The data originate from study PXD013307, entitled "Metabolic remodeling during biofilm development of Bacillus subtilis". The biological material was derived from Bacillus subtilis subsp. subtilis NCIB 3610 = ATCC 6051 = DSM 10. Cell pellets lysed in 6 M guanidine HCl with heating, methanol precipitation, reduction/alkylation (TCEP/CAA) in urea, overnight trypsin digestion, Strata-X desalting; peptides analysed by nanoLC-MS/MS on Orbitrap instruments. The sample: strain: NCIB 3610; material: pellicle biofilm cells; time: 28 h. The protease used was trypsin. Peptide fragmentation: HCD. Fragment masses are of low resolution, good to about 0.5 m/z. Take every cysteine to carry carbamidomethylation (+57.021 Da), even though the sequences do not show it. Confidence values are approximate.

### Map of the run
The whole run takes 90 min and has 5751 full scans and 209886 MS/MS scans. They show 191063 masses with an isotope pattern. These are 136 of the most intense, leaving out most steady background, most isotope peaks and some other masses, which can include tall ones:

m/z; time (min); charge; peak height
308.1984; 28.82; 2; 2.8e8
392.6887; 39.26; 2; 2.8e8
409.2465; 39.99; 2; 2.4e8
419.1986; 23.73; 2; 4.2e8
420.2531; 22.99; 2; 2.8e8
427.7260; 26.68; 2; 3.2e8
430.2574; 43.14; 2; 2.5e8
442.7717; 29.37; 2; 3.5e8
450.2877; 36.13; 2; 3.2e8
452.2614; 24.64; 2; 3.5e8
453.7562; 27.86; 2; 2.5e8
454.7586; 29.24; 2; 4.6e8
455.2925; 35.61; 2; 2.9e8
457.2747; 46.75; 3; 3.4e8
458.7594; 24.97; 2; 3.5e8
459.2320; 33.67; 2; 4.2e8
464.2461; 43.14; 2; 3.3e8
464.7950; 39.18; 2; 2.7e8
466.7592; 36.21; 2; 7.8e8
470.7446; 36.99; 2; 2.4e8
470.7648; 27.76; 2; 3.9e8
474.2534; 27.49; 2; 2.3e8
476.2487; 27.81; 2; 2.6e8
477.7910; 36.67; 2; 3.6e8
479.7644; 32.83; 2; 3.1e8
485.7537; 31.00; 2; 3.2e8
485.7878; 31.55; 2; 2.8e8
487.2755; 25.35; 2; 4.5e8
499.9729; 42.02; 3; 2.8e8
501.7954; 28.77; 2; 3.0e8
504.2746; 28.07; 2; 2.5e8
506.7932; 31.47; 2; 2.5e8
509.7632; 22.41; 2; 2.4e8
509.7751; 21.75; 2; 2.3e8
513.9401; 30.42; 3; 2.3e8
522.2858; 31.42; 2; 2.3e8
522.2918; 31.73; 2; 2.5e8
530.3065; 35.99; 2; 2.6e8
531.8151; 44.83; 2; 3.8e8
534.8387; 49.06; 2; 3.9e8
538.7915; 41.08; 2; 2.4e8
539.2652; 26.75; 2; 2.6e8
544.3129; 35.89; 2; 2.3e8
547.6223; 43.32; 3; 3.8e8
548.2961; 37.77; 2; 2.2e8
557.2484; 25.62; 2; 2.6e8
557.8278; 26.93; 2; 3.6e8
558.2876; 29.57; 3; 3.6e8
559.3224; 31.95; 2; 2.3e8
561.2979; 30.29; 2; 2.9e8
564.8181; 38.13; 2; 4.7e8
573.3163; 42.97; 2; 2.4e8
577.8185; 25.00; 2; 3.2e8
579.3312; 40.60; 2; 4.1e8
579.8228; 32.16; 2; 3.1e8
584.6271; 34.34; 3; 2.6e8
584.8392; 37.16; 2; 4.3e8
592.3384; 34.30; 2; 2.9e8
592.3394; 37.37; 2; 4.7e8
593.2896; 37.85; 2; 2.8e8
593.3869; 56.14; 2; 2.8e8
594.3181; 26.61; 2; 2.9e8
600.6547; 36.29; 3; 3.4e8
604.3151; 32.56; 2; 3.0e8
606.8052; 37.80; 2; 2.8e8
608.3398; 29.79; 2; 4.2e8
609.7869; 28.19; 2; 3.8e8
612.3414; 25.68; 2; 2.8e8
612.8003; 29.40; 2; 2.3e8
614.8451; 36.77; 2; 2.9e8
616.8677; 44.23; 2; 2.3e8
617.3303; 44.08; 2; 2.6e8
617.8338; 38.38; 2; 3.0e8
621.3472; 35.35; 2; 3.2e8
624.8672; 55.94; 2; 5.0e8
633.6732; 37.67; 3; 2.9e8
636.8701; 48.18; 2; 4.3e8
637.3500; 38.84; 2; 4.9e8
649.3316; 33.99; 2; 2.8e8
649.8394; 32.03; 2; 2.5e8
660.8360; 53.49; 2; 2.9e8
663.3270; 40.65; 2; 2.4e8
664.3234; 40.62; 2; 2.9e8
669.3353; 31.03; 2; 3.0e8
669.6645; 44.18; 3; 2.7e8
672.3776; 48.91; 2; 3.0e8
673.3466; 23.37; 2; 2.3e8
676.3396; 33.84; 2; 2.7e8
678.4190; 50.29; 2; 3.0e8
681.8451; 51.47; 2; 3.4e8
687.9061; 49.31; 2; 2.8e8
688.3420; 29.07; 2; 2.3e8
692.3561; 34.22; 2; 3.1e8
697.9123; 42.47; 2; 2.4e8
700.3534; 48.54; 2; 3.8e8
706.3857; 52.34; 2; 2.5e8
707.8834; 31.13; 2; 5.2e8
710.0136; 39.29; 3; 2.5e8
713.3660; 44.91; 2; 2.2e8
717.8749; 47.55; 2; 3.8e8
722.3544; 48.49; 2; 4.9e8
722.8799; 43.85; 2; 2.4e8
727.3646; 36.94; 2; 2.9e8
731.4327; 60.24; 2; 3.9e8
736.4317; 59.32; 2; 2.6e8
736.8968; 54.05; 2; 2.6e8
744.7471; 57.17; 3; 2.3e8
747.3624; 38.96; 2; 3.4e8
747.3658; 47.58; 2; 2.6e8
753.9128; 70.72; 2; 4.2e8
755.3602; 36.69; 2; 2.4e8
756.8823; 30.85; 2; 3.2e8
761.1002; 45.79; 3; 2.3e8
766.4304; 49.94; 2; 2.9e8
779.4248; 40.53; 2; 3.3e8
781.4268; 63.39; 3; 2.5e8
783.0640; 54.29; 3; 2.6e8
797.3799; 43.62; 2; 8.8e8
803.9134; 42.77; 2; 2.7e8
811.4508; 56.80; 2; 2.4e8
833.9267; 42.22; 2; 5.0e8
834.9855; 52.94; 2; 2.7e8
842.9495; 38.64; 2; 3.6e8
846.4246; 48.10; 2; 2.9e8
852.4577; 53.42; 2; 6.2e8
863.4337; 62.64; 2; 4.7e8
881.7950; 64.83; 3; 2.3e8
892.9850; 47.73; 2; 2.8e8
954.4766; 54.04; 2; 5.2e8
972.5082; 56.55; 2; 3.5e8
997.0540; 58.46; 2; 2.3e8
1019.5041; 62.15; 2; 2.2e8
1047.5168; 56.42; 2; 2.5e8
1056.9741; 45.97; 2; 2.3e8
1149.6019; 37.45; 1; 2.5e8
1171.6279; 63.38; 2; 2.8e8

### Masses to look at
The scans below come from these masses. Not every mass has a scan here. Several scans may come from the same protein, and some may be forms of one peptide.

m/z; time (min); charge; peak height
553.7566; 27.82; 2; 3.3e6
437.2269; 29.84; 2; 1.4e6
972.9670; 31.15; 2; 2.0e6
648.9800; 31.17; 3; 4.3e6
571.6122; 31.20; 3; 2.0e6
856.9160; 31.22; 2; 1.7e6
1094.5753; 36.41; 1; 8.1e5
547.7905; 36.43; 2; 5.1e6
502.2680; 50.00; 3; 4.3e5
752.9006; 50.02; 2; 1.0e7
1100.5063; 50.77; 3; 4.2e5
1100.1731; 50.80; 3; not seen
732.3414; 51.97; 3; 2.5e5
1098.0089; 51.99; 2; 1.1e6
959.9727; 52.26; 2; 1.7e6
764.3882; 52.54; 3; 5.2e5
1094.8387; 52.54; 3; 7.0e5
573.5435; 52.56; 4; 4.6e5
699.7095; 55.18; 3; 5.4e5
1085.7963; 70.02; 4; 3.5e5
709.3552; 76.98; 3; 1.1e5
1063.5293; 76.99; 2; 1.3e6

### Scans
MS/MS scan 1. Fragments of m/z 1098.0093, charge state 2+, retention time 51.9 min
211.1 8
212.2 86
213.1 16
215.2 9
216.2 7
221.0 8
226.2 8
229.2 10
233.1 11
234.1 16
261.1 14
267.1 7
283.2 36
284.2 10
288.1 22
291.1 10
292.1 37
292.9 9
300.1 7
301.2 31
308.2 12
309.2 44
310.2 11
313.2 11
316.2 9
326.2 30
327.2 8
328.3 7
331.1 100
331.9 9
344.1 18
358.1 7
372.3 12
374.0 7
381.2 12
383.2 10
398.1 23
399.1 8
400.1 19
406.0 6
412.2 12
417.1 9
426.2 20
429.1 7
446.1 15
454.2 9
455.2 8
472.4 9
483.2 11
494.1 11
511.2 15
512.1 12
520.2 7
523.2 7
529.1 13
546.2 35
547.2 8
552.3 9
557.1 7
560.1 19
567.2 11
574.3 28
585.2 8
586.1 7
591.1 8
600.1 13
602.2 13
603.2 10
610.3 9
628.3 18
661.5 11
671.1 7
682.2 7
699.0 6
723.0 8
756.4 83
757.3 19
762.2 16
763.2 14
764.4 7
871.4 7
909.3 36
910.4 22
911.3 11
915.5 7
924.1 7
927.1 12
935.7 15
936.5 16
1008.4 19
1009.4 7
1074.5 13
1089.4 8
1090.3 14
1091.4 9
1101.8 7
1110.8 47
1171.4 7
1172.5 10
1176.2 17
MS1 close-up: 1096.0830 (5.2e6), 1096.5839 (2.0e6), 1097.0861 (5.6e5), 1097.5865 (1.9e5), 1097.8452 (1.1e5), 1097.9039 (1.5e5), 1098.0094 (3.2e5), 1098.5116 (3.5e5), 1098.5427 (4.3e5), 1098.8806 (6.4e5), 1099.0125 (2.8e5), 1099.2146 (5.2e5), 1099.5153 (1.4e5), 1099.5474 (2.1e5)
Possible peptides: {"NPNPNADGFPYVFTDEELR": "99%"}
Source protein: Uncharacterized carboxylesterase nap (nap, P96688)
Identified fragments:
m/z 212.2: b_2
m/z 288.1: y_2
m/z 308.2: b_3-18
m/z 309.2: b_3-17
m/z 326.2: b_3
m/z 400.1: y_3-17
m/z 406.0: b_4-17
m/z 417.1: y_3
m/z 520.2: b_5-17
m/z 546.2: y_4
m/z 547.2: y_4 M+1
m/z 591.1: b_6-17
m/z 723.0: b_7
m/z 762.2: y_6 or b_8-18
m/z 909.3: y_7
m/z 910.4: y_7 M+1
m/z 1008.4: y_8
m/z 1009.4: y_8 M+1
m/z 1171.4: y_9

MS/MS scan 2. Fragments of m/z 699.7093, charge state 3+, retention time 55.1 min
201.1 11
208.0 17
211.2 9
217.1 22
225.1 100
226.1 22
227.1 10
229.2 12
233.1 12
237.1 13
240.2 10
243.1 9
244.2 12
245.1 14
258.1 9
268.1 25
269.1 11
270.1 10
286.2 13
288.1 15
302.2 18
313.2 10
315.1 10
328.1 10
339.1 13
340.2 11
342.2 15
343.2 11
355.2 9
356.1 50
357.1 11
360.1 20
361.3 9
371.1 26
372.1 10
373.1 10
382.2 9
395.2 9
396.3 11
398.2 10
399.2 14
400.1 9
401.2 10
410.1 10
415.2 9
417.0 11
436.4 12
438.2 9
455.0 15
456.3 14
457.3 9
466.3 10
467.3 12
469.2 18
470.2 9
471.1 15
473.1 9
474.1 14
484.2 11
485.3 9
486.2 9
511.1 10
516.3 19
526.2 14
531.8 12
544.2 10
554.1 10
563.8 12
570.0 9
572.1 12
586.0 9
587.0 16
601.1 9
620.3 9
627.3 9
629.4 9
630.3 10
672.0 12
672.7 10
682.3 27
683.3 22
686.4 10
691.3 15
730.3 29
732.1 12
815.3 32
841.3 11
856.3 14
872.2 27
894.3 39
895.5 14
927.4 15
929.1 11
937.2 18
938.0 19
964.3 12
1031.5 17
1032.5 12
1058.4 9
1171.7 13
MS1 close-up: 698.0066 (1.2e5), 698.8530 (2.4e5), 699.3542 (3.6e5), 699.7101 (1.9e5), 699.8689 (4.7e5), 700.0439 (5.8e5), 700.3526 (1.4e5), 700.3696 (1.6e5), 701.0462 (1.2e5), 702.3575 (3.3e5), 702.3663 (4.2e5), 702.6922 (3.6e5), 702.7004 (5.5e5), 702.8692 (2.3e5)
Possible peptides: {"SHMIGLSLGGLHTMNFLLR": "99%"}
Source protein: Uncharacterized carboxylesterase nap (nap, P96688)
Identified fragments:
m/z 225.1: b_2
m/z 288.1: y_2
m/z 328.1: a_3
m/z 356.1: b_3
m/z 357.1: b_3 M+1
m/z 401.2: y_3
m/z 469.2: b_4
m/z 526.2: b_5
m/z 686.4: y_12(2+)
m/z 815.3: y_15(2+)
m/z 894.3: y_7
m/z 895.5: y_7 M+1
m/z 937.2: y_17(2+)
m/z 1031.5: y_8
m/z 1032.5: y_8 M+1

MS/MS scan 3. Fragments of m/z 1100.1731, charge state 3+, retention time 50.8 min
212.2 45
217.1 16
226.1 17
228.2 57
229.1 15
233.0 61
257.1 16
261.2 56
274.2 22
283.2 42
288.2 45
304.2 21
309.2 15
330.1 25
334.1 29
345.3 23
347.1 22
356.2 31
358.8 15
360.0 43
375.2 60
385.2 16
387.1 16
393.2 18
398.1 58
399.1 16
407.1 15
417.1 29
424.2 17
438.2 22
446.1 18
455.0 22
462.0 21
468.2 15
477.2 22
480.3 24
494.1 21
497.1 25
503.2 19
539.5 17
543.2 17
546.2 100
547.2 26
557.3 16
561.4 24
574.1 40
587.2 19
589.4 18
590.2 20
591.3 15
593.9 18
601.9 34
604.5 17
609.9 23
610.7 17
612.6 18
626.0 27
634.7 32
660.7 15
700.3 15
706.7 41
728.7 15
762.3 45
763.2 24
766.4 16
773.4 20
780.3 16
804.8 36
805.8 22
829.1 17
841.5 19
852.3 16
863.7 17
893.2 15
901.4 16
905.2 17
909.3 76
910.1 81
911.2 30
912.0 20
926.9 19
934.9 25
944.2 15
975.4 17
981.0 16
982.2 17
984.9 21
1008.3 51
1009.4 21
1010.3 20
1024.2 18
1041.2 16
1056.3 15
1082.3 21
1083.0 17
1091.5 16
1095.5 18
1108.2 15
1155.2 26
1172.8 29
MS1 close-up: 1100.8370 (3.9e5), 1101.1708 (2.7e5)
Compared with scan 1, the neutral mass is about 1103.49 Da heavier. The peaks in common include that scan's y_2, y_3, y_4, y_7 and y_8.
Possible peptides: {"AGVM[+15.9949]WQDGSRNPNPNADGFPYVFTDEELR": "90%"}
Source protein: Uncharacterized carboxylesterase nap (nap, P96688)
Identified fragments:
m/z 228.2: b_3
m/z 288.2: y_2
m/z 375.2: b_4
m/z 417.1: y_3
m/z 543.2: b_5-18
m/z 546.2: y_4
m/z 547.2: y_4 M+1
m/z 609.9: b_11(2+)
m/z 762.3: y_6
m/z 763.2: y_6 M+1
m/z 909.3: y_7
m/z 1008.3: y_8
m/z 1009.4: y_8 M+1
m/z 1041.2: y_18(2+)

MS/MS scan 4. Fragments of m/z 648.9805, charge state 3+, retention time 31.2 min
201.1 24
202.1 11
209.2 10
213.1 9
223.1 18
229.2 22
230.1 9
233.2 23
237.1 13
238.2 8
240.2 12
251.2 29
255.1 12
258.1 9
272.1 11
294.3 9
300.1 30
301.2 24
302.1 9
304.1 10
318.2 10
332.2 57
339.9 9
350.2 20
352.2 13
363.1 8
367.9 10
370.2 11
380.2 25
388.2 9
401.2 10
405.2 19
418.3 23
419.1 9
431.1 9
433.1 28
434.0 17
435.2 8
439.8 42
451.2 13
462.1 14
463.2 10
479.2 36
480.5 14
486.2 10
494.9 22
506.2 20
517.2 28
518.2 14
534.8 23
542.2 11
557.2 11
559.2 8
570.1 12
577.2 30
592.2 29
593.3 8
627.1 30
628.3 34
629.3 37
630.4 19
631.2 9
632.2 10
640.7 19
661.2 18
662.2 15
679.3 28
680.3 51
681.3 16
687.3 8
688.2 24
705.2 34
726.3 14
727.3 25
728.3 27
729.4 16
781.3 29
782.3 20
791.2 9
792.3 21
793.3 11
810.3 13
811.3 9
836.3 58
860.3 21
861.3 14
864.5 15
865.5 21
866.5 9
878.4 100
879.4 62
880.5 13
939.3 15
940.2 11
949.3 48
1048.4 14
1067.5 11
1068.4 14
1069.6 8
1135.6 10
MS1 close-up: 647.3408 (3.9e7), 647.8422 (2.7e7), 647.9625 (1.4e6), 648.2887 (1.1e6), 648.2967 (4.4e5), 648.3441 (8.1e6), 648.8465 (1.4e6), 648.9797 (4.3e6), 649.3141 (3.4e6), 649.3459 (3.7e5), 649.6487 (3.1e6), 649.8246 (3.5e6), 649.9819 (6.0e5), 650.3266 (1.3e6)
Possible peptides: {"NAGHVLSMEQPTYVNER": "99%"}
Source protein: Uncharacterized carboxylesterase nap (nap, P96688)
Identified fragments:
m/z 240.2: b_5(2+)
m/z 304.1: y_2
m/z 363.1: b_4-17
m/z 380.2: b_4
m/z 418.3: y_3
m/z 419.1: y_3 M+1
m/z 439.8: y_7(2+)
m/z 479.2: b_5
m/z 517.2: y_4
m/z 592.2: b_6
m/z 593.3: b_6 M+1
m/z 679.3: b_7
m/z 680.3: y_5
m/z 681.3: y_5 M+1
m/z 781.3: y_6
m/z 810.3: b_8
m/z 860.3: y_7-18
m/z 878.4: y_7
m/z 879.4: y_7 M+1
m/z 939.3: b_9
m/z 940.2: b_9 M+1
m/z 1067.5: b_10
m/z 1135.6: y_9

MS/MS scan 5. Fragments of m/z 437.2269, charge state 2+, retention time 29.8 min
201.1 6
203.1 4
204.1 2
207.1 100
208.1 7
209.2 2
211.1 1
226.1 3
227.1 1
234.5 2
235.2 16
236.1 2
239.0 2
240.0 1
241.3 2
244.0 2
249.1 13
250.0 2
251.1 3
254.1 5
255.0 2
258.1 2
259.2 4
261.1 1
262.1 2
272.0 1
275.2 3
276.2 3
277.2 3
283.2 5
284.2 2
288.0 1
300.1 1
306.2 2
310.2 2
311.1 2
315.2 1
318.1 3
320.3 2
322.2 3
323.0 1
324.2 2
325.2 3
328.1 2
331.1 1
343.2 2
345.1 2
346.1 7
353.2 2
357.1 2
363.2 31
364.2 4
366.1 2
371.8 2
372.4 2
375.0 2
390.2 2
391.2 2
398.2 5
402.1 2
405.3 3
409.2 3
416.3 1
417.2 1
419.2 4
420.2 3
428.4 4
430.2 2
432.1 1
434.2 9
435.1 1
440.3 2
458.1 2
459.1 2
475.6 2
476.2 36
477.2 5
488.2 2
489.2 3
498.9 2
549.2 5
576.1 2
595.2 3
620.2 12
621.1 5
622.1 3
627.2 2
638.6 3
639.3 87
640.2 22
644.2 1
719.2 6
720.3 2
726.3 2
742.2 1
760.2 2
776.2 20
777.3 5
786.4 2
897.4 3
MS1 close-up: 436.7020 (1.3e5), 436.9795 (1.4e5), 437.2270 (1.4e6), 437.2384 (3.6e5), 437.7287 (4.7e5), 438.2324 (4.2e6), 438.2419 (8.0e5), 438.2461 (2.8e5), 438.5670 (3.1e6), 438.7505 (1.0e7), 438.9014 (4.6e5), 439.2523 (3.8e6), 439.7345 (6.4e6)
Possible peptides: {"SFYISTR": "80%"}
Source protein: Uncharacterized carboxylesterase nap (nap, P96688), if the peptide is right
Identified fragments:
m/z 207.1: a_2
m/z 235.2: b_2
m/z 259.2: y_2-17
m/z 276.2: y_2
m/z 346.1: y_3-17
m/z 363.2: y_3
m/z 364.2: y_3 M+1
m/z 398.2: b_3
m/z 476.2: y_4
m/z 477.2: y_4 M+1
m/z 639.3: y_5
m/z 640.2: y_5 M+1

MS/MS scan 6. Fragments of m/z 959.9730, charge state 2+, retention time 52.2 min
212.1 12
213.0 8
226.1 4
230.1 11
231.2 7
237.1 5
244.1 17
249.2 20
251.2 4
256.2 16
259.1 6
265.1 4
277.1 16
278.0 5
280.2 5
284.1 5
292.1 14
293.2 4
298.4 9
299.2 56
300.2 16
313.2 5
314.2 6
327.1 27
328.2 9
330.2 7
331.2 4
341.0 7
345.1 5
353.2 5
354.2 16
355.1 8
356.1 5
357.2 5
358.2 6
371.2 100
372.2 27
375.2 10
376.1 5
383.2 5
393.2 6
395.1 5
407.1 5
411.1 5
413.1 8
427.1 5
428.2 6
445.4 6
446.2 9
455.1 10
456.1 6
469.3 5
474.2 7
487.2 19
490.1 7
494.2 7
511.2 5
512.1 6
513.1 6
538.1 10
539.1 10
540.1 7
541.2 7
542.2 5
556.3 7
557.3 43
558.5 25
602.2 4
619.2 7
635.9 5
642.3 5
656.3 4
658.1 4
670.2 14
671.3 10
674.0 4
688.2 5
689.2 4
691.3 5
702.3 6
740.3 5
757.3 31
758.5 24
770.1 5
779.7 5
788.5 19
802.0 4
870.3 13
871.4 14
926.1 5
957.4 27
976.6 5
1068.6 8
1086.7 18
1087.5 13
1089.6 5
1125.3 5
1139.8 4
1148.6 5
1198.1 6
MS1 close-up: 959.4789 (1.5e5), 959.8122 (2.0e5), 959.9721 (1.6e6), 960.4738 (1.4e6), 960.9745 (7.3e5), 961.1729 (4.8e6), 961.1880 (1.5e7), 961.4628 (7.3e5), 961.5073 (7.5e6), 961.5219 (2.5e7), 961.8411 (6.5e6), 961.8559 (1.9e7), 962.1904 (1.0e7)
Possible peptides: {"YYQTYNESLSLWPVR": "99%"}
Source protein: Uncharacterized carboxylesterase nap (nap, P96688)
Identified fragments:
m/z 256.2: y_2-18
m/z 299.2: a_2
m/z 327.1: b_2
m/z 353.2: y_3-18
m/z 354.2: y_3-17
m/z 371.2: y_3
m/z 372.2: y_3 M+1
m/z 427.1: a_3
m/z 455.1: b_3
m/z 538.1: b_4-18
m/z 557.3: y_4
m/z 670.2: y_5
m/z 691.3: a_5
m/z 702.3: b_5-17
m/z 740.3: y_6-17
m/z 757.3: y_6
m/z 870.3: y_7
m/z 957.4: y_8
m/z 1086.7: y_9

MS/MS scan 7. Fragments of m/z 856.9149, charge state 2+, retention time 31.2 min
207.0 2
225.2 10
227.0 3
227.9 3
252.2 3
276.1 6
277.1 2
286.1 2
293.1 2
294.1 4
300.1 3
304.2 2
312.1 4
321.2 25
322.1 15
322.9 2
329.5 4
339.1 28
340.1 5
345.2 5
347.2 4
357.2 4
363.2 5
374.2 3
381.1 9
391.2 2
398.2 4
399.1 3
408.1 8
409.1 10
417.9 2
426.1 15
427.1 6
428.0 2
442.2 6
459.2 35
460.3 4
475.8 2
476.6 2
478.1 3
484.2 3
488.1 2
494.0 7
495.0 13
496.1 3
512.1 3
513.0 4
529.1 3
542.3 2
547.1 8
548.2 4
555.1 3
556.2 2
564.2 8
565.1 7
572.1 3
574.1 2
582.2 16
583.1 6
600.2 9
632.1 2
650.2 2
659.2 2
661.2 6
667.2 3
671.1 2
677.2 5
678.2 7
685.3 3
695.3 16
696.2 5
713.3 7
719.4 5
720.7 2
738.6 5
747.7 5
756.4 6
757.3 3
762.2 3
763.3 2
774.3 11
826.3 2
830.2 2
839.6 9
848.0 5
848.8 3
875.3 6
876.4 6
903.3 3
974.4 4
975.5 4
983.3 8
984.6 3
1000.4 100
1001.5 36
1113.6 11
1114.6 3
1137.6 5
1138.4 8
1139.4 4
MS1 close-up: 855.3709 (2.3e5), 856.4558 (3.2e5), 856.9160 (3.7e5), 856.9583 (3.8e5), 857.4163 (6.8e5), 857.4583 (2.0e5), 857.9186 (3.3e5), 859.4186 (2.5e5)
Possible peptides: {"SNHSSSIPELSDNGIR": "99%"}
Source protein: Uncharacterized carboxylesterase nap (nap, P96688)
Identified fragments:
m/z 339.1: b_3
m/z 345.2: y_3
m/z 408.1: b_4-18
m/z 409.1: b_4-17
m/z 426.1: b_4
m/z 427.1: b_4 M+1
m/z 442.2: y_4-17
m/z 459.2: y_4
m/z 460.3: y_4 M+1
m/z 495.0: b_5-18
m/z 572.1: a_6
m/z 582.2: b_6-18
m/z 600.2: b_6
m/z 661.2: y_6
m/z 685.3: a_7
m/z 695.3: b_7-18
m/z 713.3: b_7
m/z 774.3: y_7
m/z 903.3: y_8
m/z 1000.4: y_9
m/z 1001.5: y_9 M+1
m/z 1113.6: y_10
m/z 1114.6: y_10 M+1

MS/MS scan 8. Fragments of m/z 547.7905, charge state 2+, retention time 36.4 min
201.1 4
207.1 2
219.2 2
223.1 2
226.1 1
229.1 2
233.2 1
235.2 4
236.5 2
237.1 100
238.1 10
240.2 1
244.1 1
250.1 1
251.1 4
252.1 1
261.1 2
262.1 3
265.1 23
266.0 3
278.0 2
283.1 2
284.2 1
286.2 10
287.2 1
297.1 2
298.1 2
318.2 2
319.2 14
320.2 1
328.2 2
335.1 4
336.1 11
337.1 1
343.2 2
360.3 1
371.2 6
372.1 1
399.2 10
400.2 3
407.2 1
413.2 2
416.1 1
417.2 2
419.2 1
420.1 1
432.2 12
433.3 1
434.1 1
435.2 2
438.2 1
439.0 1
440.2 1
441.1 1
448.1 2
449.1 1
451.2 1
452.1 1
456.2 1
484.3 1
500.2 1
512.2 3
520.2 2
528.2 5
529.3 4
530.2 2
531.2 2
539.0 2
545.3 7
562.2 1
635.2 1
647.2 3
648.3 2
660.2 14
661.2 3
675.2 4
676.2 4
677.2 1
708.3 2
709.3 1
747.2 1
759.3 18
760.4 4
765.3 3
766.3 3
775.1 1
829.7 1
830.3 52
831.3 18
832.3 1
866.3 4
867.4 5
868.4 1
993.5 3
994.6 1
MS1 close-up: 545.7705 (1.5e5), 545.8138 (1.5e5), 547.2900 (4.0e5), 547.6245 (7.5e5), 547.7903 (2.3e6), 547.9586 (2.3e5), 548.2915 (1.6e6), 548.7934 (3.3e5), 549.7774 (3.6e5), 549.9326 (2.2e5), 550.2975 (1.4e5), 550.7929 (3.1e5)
Possible peptides: {"TYAVDIIGDK": "99%"}
Source protein: Uncharacterized carboxylesterase nap (nap, P96688) (or a close relative)
Identified fragments:
m/z 237.1: a_2
m/z 262.1: y_2
m/z 265.1: b_2
m/z 319.2: y_3
m/z 336.1: b_3
m/z 417.2: b_4-18
m/z 432.2: y_4
m/z 433.3: y_4 M+1
m/z 528.2: y_5-17
m/z 545.3: y_5
m/z 660.2: y_6
m/z 661.2: y_6 M+1
m/z 759.3: y_7
m/z 760.4: y_7 M+1
m/z 830.3: y_8
m/z 831.3: y_8 M+1
m/z 993.5: y_9
m/z 994.6: y_9 M+1

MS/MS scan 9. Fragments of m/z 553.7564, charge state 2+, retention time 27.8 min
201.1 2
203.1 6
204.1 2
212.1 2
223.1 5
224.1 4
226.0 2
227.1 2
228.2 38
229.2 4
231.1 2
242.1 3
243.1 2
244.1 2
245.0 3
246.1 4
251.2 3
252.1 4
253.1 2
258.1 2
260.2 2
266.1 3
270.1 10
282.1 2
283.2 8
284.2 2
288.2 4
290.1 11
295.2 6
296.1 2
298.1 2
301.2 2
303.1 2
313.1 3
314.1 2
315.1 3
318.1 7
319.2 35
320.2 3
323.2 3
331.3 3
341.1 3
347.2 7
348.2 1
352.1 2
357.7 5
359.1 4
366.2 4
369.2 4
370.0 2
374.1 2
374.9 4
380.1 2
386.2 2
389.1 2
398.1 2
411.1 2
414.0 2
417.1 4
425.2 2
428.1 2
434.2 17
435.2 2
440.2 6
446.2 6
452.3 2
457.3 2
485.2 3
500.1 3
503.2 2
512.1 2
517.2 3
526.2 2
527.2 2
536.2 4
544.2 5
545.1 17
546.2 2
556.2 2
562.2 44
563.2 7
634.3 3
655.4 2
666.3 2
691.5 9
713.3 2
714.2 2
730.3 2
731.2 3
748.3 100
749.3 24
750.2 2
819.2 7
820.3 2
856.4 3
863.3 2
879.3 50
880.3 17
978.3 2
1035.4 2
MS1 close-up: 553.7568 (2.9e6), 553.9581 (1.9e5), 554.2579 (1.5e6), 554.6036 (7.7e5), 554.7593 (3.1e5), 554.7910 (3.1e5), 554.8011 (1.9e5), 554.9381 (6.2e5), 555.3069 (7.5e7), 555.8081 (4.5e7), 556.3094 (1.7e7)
Possible peptides: {"AGVMWQDGSR": "99%"}
Source protein: Uncharacterized carboxylesterase nap (nap, P96688)
Identified fragments:
m/z 228.2: b_3
m/z 245.0: y_2-17
m/z 319.2: y_3
m/z 341.1: b_4-18
m/z 359.1: b_4
m/z 417.1: y_4-17
m/z 434.2: y_4
m/z 435.2: y_4 M+1
m/z 527.2: b_5-18
m/z 544.2: y_5-18
m/z 562.2: y_5
m/z 563.2: y_5 M+1
m/z 748.3: y_6
m/z 749.3: y_6 M+1
m/z 879.3: y_7
m/z 880.3: y_7 M+1
m/z 1035.4: y_9

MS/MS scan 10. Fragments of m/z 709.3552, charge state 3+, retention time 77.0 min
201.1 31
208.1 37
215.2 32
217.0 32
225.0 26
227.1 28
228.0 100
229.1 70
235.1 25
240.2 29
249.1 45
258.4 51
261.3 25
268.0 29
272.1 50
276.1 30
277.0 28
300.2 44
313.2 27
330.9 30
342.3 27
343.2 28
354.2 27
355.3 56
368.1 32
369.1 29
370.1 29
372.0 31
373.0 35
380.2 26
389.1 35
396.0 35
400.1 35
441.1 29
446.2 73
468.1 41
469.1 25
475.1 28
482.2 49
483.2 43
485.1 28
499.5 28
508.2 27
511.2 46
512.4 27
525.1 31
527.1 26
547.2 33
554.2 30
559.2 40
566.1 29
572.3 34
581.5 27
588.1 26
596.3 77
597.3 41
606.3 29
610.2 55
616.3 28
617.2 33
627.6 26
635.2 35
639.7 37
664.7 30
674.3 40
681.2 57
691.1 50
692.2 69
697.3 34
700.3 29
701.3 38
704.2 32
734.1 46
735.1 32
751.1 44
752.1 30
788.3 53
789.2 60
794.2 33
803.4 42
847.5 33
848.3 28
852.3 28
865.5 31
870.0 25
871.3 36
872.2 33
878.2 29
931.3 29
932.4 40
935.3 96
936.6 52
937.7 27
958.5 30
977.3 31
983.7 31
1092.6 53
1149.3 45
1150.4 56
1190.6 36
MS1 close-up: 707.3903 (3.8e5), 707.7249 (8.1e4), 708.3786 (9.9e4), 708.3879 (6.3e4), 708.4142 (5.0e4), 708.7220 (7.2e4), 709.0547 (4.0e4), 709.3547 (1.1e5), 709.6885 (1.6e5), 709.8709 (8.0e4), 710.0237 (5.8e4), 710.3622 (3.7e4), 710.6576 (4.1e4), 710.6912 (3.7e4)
Possible peptides: {"TDYANWLLDVFDNLGIEK": "99%"}
Source protein: Uncharacterized carboxylesterase nap (nap, P96688)
Identified fragments:
m/z 217.0: b_2
m/z 276.1: y_2
m/z 389.1: y_3
m/z 446.2: y_4
m/z 559.2: y_5
m/z 596.3: b_10(2+)
m/z 751.1: b_6
m/z 788.3: y_7
m/z 935.3: y_8
m/z 977.3: b_8
m/z 1149.3: y_10

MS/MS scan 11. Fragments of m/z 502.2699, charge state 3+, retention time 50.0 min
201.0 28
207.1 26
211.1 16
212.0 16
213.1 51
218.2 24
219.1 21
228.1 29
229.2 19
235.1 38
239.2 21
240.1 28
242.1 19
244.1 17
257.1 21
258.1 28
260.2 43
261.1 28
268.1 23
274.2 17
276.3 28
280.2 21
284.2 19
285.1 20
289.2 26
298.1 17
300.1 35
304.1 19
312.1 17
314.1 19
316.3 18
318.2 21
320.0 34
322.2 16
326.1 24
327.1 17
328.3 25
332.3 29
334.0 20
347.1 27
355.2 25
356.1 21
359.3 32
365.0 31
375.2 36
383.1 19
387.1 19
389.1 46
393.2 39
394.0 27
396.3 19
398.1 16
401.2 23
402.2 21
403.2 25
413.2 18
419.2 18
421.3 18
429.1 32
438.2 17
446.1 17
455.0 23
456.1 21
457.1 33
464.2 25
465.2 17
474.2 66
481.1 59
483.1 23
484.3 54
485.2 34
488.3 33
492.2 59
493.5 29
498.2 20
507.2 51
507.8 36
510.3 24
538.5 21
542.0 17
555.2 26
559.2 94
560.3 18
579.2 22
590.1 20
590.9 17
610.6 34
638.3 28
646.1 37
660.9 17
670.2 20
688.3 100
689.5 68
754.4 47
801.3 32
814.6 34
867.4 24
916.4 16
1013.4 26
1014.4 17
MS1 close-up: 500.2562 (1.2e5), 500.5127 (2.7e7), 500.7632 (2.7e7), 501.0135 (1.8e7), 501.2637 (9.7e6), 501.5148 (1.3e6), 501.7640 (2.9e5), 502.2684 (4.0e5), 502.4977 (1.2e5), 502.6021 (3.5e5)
Possible peptides: {"ASSFVPDIEAEVIK": "99%"}
Source protein: Uncharacterized carboxylesterase nap (nap, P96688)
Identified fragments:
m/z 218.2: a_3
m/z 228.1: b_3-18
m/z 260.2: y_2
m/z 359.3: y_3
m/z 393.2: b_4
m/z 401.2: y_7(2+)
m/z 474.2: b_9(2+) or b_5-18
m/z 488.3: y_4
m/z 492.2: b_5
m/z 507.2: y_9(2+)
m/z 559.2: y_5
m/z 560.3: y_5 M+1
m/z 688.3: y_6
m/z 801.3: y_7
m/z 916.4: y_8
m/z 1013.4: y_9
m/z 1014.4: y_9 M+1

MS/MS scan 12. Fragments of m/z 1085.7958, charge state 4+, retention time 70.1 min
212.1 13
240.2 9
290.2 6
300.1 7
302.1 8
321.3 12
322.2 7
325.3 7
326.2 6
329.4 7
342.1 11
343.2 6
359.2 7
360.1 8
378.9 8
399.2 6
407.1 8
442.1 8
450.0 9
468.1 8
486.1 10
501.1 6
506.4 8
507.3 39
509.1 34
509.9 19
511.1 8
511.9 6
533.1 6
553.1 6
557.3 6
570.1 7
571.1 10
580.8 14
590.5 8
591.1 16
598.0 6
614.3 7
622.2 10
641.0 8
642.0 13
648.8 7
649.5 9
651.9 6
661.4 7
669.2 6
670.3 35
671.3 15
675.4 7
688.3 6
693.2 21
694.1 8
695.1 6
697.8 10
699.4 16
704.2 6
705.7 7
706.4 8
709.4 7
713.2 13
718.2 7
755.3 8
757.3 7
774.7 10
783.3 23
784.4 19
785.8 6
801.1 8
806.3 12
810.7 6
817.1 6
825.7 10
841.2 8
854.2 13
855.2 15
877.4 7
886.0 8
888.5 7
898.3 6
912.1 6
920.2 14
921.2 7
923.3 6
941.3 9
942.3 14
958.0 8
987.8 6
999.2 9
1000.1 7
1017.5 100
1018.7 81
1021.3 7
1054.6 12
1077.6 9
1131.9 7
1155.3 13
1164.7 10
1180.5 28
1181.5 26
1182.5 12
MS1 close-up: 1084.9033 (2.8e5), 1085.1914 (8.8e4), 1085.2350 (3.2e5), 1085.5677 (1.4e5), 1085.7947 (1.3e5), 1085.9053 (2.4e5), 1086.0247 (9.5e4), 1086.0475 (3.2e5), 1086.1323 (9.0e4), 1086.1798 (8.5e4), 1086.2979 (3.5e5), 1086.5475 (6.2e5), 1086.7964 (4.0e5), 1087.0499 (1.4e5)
Possible peptides: {"FGQTHVIASGPEDAPPLVLLHGALFSSTMWYPNIADWSSK": "90%"}
Source protein: Uncharacterized carboxylesterase nap (nap, P96688)
Identified fragments:
m/z 321.3: y_3
m/z 507.3: y_4
m/z 509.1: y_9(2+)
m/z 571.1: b_5
m/z 622.2: y_5
m/z 670.3: b_6 or b_13(2+)
m/z 693.2: y_6
m/z 694.1: y_6 M+1
m/z 755.3: a_7
m/z 783.3: b_7
m/z 806.3: y_7
m/z 854.2: b_8
m/z 920.2: y_8
m/z 921.2: y_8 M+1
m/z 941.3: b_9
m/z 1017.5: y_9
m/z 1018.7: y_9 M+1
m/z 1077.6: b_11-18
m/z 1180.5: y_10
m/z 1181.5: y_10 M+1

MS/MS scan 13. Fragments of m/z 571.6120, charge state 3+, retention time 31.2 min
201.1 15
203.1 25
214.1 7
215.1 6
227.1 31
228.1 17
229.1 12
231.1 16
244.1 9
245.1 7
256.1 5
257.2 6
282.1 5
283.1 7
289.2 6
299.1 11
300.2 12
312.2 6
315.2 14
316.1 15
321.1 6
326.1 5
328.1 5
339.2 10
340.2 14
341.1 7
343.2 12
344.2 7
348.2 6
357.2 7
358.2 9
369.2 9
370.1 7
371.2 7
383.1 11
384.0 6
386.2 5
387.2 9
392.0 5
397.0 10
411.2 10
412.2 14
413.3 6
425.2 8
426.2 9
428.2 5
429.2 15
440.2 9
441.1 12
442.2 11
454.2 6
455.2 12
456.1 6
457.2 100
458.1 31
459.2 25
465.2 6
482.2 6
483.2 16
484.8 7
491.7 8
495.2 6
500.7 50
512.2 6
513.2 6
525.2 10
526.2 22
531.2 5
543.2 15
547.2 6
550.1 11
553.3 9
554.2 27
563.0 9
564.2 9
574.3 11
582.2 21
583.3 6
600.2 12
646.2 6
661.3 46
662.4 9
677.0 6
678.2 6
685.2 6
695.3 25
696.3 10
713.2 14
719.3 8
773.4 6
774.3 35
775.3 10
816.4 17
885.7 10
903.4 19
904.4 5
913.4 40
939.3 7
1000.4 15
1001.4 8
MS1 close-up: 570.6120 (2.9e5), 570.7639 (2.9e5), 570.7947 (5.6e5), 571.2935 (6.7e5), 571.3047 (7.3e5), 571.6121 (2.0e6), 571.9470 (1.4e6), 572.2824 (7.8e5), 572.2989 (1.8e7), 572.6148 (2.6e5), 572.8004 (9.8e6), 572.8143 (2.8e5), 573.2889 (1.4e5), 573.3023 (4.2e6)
The same neutral mass as scan 7, at another charge and at about the same time. Recurring here: that scan's b_3, b_4, b_6, y_4, y_6, y_7, y_8 and y_9.
Possible peptides: {"SNHSSSIPELSDNGIR": "99%"}
Source protein: Uncharacterized carboxylesterase nap (nap, P96688)
Identified fragments:
m/z 321.1: b_3-18
m/z 328.1: y_3-17
m/z 339.2: b_3
m/z 426.2: b_4
m/z 441.1: y_4-18
m/z 459.2: y_4
m/z 495.2: b_5-18
m/z 500.7: y_9(2+)
m/z 574.3: y_5
m/z 600.2: b_6
m/z 661.3: y_6
m/z 662.4: y_6 M+1
m/z 695.3: b_7-18
m/z 696.3: b_7-18 M+1
m/z 713.2: b_7 or b_14(2+)
m/z 774.3: y_7
m/z 775.3: y_7 M+1
m/z 903.4: y_8
m/z 904.4: y_8 M+1
m/z 939.3: b_9
m/z 1000.4: y_9
m/z 1001.4: y_9 M+1

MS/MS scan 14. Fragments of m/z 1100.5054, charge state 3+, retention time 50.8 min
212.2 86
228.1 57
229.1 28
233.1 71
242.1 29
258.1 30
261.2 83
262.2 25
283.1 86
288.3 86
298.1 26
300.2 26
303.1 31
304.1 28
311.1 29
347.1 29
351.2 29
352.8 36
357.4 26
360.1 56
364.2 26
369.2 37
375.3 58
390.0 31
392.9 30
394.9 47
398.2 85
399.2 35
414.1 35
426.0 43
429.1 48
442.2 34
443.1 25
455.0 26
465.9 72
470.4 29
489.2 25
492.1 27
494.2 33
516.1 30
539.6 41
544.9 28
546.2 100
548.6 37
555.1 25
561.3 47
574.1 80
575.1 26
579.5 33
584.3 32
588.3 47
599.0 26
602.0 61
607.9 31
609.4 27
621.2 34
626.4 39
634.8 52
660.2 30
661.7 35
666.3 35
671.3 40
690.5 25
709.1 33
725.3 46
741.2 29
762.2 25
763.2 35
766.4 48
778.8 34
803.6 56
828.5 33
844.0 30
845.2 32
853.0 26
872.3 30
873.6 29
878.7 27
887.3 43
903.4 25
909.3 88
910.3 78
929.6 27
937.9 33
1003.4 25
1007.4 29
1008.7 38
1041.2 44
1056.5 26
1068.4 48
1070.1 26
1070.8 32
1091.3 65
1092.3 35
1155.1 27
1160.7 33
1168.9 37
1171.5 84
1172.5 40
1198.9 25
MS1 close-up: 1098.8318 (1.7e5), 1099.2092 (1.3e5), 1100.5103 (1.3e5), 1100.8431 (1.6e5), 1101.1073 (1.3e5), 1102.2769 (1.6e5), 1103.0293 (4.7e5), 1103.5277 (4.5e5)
Possible peptides: {"AGVM[+15.9949]WQDGSRNPNPNADGFPYVFTDEELR as its M+1 isotope": "85%"}
Source protein: Uncharacterized carboxylesterase nap (nap, P96688)
Identified fragments:
m/z 228.1: b_3
m/z 288.3: y_2
m/z 347.1: a_4
m/z 375.3: b_4
m/z 546.2: y_4
m/z 561.3: b_5
m/z 762.2: y_6
m/z 887.3: y_15(2+)
m/z 909.3: y_7
m/z 1008.7: y_8
m/z 1041.2: y_18(2+)
m/z 1171.5: y_9
m/z 1172.5: y_9 M+1

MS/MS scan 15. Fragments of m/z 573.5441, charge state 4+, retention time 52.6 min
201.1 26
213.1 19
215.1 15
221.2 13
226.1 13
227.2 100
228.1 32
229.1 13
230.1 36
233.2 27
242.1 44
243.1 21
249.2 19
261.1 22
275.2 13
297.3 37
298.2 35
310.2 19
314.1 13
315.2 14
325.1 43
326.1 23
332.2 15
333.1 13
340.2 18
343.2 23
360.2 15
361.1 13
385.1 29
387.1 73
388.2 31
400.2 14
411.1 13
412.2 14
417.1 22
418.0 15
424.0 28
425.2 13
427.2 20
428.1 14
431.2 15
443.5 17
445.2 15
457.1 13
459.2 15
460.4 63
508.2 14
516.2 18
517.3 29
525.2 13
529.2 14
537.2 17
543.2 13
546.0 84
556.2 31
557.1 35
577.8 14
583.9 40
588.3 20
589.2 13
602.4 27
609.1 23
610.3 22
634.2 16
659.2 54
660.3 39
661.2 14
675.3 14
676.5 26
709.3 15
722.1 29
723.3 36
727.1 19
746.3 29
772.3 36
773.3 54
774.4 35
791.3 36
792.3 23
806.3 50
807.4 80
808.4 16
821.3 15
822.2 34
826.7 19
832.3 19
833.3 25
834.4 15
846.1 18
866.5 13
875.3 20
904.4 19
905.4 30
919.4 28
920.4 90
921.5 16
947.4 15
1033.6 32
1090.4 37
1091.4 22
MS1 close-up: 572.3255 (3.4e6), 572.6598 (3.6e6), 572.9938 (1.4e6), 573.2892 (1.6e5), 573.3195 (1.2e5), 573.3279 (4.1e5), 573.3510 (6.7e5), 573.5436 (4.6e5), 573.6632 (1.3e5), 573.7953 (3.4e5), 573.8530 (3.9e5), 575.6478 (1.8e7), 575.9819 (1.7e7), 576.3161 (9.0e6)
Possible peptides: {"SAAILSPAETFLPFHHDFYK": "99%"}
Source protein: Uncharacterized carboxylesterase nap (nap, P96688)
Identified fragments:
m/z 230.1: b_3
m/z 310.2: y_2
m/z 343.2: b_4
m/z 457.1: y_3
m/z 543.2: b_6
m/z 583.9: y_14(3+)
m/z 709.3: y_5
m/z 723.3: b_14(2+)
m/z 791.3: y_12(2+)
m/z 826.7: y_13(2+)
m/z 1090.4: y_8
m/z 1091.4: y_8 M+1

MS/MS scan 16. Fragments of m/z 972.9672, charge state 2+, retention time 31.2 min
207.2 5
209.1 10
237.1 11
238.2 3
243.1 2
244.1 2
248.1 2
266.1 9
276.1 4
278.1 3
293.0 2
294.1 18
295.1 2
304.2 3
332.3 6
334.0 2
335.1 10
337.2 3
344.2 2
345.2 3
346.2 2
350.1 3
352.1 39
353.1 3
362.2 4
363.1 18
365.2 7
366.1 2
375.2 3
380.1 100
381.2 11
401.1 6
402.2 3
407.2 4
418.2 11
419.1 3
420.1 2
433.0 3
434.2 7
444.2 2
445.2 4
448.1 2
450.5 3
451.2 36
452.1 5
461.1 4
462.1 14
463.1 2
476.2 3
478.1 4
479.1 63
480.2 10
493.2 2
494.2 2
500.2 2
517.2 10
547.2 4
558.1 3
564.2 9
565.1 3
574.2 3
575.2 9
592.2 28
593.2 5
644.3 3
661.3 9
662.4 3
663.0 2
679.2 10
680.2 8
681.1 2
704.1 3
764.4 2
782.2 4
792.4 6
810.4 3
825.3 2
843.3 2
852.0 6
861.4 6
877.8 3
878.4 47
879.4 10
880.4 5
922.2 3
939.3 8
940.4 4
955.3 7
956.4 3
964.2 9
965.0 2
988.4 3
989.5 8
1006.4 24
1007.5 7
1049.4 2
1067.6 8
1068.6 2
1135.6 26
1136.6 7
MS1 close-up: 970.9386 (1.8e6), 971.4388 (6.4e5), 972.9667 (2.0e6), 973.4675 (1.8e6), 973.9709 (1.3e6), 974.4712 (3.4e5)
Same neutral mass as scan 4, in a different charge state and at about the same time. Recurring here: scan 4's b_8, b_9, b_10, y_2, y_3, y_4, y_7 and y_9.
Possible peptides: {"NAGHVLSMEQPTYVNER": "99%"}
Source protein: Uncharacterized carboxylesterase nap (nap, P96688)
Identified fragments:
m/z 243.1: b_3
m/z 304.2: y_2
m/z 352.1: a_4
m/z 362.2: b_4-18
m/z 363.1: b_4-17
m/z 380.1: b_4
m/z 381.2: b_4 M+1
m/z 401.1: y_3-17
m/z 418.2: y_3
m/z 419.1: y_3 M+1
m/z 451.2: a_5
m/z 462.1: b_5-17
m/z 463.1: b_5-17 M+1
m/z 479.1: b_5
m/z 480.2: b_5 M+1
m/z 500.2: y_4-17
m/z 517.2: y_4
m/z 564.2: a_6
m/z 574.2: b_6-18
m/z 575.2: b_6-17
m/z 592.2: b_6
m/z 593.2: b_6 M+1
m/z 661.3: b_7-18
m/z 679.2: b_7
m/z 792.4: b_8-18
m/z 810.4: b_8
m/z 861.4: y_7-17
m/z 878.4: y_7
m/z 879.4: y_7 M+1
m/z 939.3: b_9
m/z 940.4: b_9 M+1
m/z 964.2: p-18(2+)
m/z 988.4: y_8-18
m/z 1006.4: y_8
m/z 1007.5: y_8 M+1
m/z 1049.4: b_10-18
m/z 1067.6: b_10
m/z 1068.6: b_10 M+1
m/z 1135.6: y_9

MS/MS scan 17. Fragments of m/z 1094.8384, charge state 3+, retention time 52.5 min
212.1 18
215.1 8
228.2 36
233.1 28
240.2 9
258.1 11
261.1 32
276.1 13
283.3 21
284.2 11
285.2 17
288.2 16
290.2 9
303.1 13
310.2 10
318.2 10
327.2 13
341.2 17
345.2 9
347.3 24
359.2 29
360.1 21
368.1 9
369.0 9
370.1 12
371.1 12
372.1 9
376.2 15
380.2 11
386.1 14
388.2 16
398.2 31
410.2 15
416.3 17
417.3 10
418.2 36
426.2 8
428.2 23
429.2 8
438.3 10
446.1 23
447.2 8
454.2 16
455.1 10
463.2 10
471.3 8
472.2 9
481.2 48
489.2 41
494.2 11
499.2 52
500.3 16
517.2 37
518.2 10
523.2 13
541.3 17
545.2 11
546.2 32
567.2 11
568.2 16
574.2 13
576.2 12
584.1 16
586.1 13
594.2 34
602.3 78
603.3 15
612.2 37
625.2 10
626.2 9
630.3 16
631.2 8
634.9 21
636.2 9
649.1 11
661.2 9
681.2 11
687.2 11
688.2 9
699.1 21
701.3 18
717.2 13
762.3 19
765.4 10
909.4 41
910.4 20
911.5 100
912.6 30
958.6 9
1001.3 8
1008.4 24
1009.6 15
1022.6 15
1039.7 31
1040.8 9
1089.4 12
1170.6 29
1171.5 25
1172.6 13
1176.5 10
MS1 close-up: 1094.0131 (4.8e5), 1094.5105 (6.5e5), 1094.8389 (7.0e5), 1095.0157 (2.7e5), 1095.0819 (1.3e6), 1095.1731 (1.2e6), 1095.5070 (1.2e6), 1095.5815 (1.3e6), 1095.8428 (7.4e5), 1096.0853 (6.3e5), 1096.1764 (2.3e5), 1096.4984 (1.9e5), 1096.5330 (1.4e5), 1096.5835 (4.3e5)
Against scan 3, the neutral mass is about 16.00 Da lighter. The peaks in common include scan 3's b_3, y_2, y_4, y_6, y_7 and y_8. Shifted by that mass, divided by the ion's charge: scan 3's b_4 to 359.2, b_11(2+) to 602.3.
Possible peptides: {"AGVMWQDGSRNPNPNADGFPYVFTDEELR": "99%"}
Source protein: Uncharacterized carboxylesterase nap (nap, P96688)
Identified fragments:
m/z 228.2: b_3
m/z 288.2: y_2
m/z 359.2: b_4
m/z 517.2: a_5
m/z 545.2: b_5
m/z 546.2: y_4
m/z 602.3: b_11(2+)
m/z 661.2: y_5
m/z 762.3: y_6
m/z 909.4: y_7
m/z 910.4: y_7 M+1
m/z 1008.4: y_8
m/z 1171.5: y_9
m/z 1172.6: y_9 M+1

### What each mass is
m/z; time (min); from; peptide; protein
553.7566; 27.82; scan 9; AGVMWQDGSR; nap
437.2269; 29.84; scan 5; SFYISTR (uncertain); nap, if the peptide is right
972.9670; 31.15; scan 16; NAGHVLSMEQPTYVNER; nap
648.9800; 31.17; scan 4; NAGHVLSMEQPTYVNER; nap
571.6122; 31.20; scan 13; SNHSSSIPELSDNGIR; nap
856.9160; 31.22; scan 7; SNHSSSIPELSDNGIR; nap
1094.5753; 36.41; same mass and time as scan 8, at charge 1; TYAVDIIGDK; nap (or a close relative)
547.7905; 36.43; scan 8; TYAVDIIGDK; nap (or a close relative)
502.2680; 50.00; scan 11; ASSFVPDIEAEVIK; nap
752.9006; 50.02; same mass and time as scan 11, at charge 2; ASSFVPDIEAEVIK; nap
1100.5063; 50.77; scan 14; AGVM[+15.9949]WQDGSRNPNPNADGFPYVFTDEELR as its M+1 isotope; nap
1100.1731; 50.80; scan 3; AGVM[+15.9949]WQDGSRNPNPNADGFPYVFTDEELR; nap
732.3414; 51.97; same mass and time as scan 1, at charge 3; NPNPNADGFPYVFTDEELR; nap
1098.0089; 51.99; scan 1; NPNPNADGFPYVFTDEELR; nap
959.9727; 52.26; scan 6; YYQTYNESLSLWPVR; nap
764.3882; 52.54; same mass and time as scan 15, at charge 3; SAAILSPAETFLPFHHDFYK; nap
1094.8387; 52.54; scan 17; AGVMWQDGSRNPNPNADGFPYVFTDEELR; nap
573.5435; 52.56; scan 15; SAAILSPAETFLPFHHDFYK; nap
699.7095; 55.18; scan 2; SHMIGLSLGGLHTMNFLLR; nap
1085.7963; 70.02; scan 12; FGQTHVIASGPEDAPPLVLLHGALFSSTMWYPNIADWSSK; nap
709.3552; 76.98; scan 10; TDYANWLLDVFDNLGIEK; nap
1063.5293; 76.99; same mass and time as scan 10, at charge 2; TDYANWLLDVFDNLGIEK; nap

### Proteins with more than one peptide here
- Scans 1, 2, 3, 4, 6, 7, 8, 9, 10, 11, 12, 13, 14, 15, 16 and 17: 12 peptides of Uncharacterized carboxylesterase nap (nap, P96688). These scans cover residues 2-32, 42-81, 84-93, 106-142, 149-168, 203-231 and 257-287 of its 300 residues. 1 of the peptides could also come from a close relative. Scan 5 may belong here too.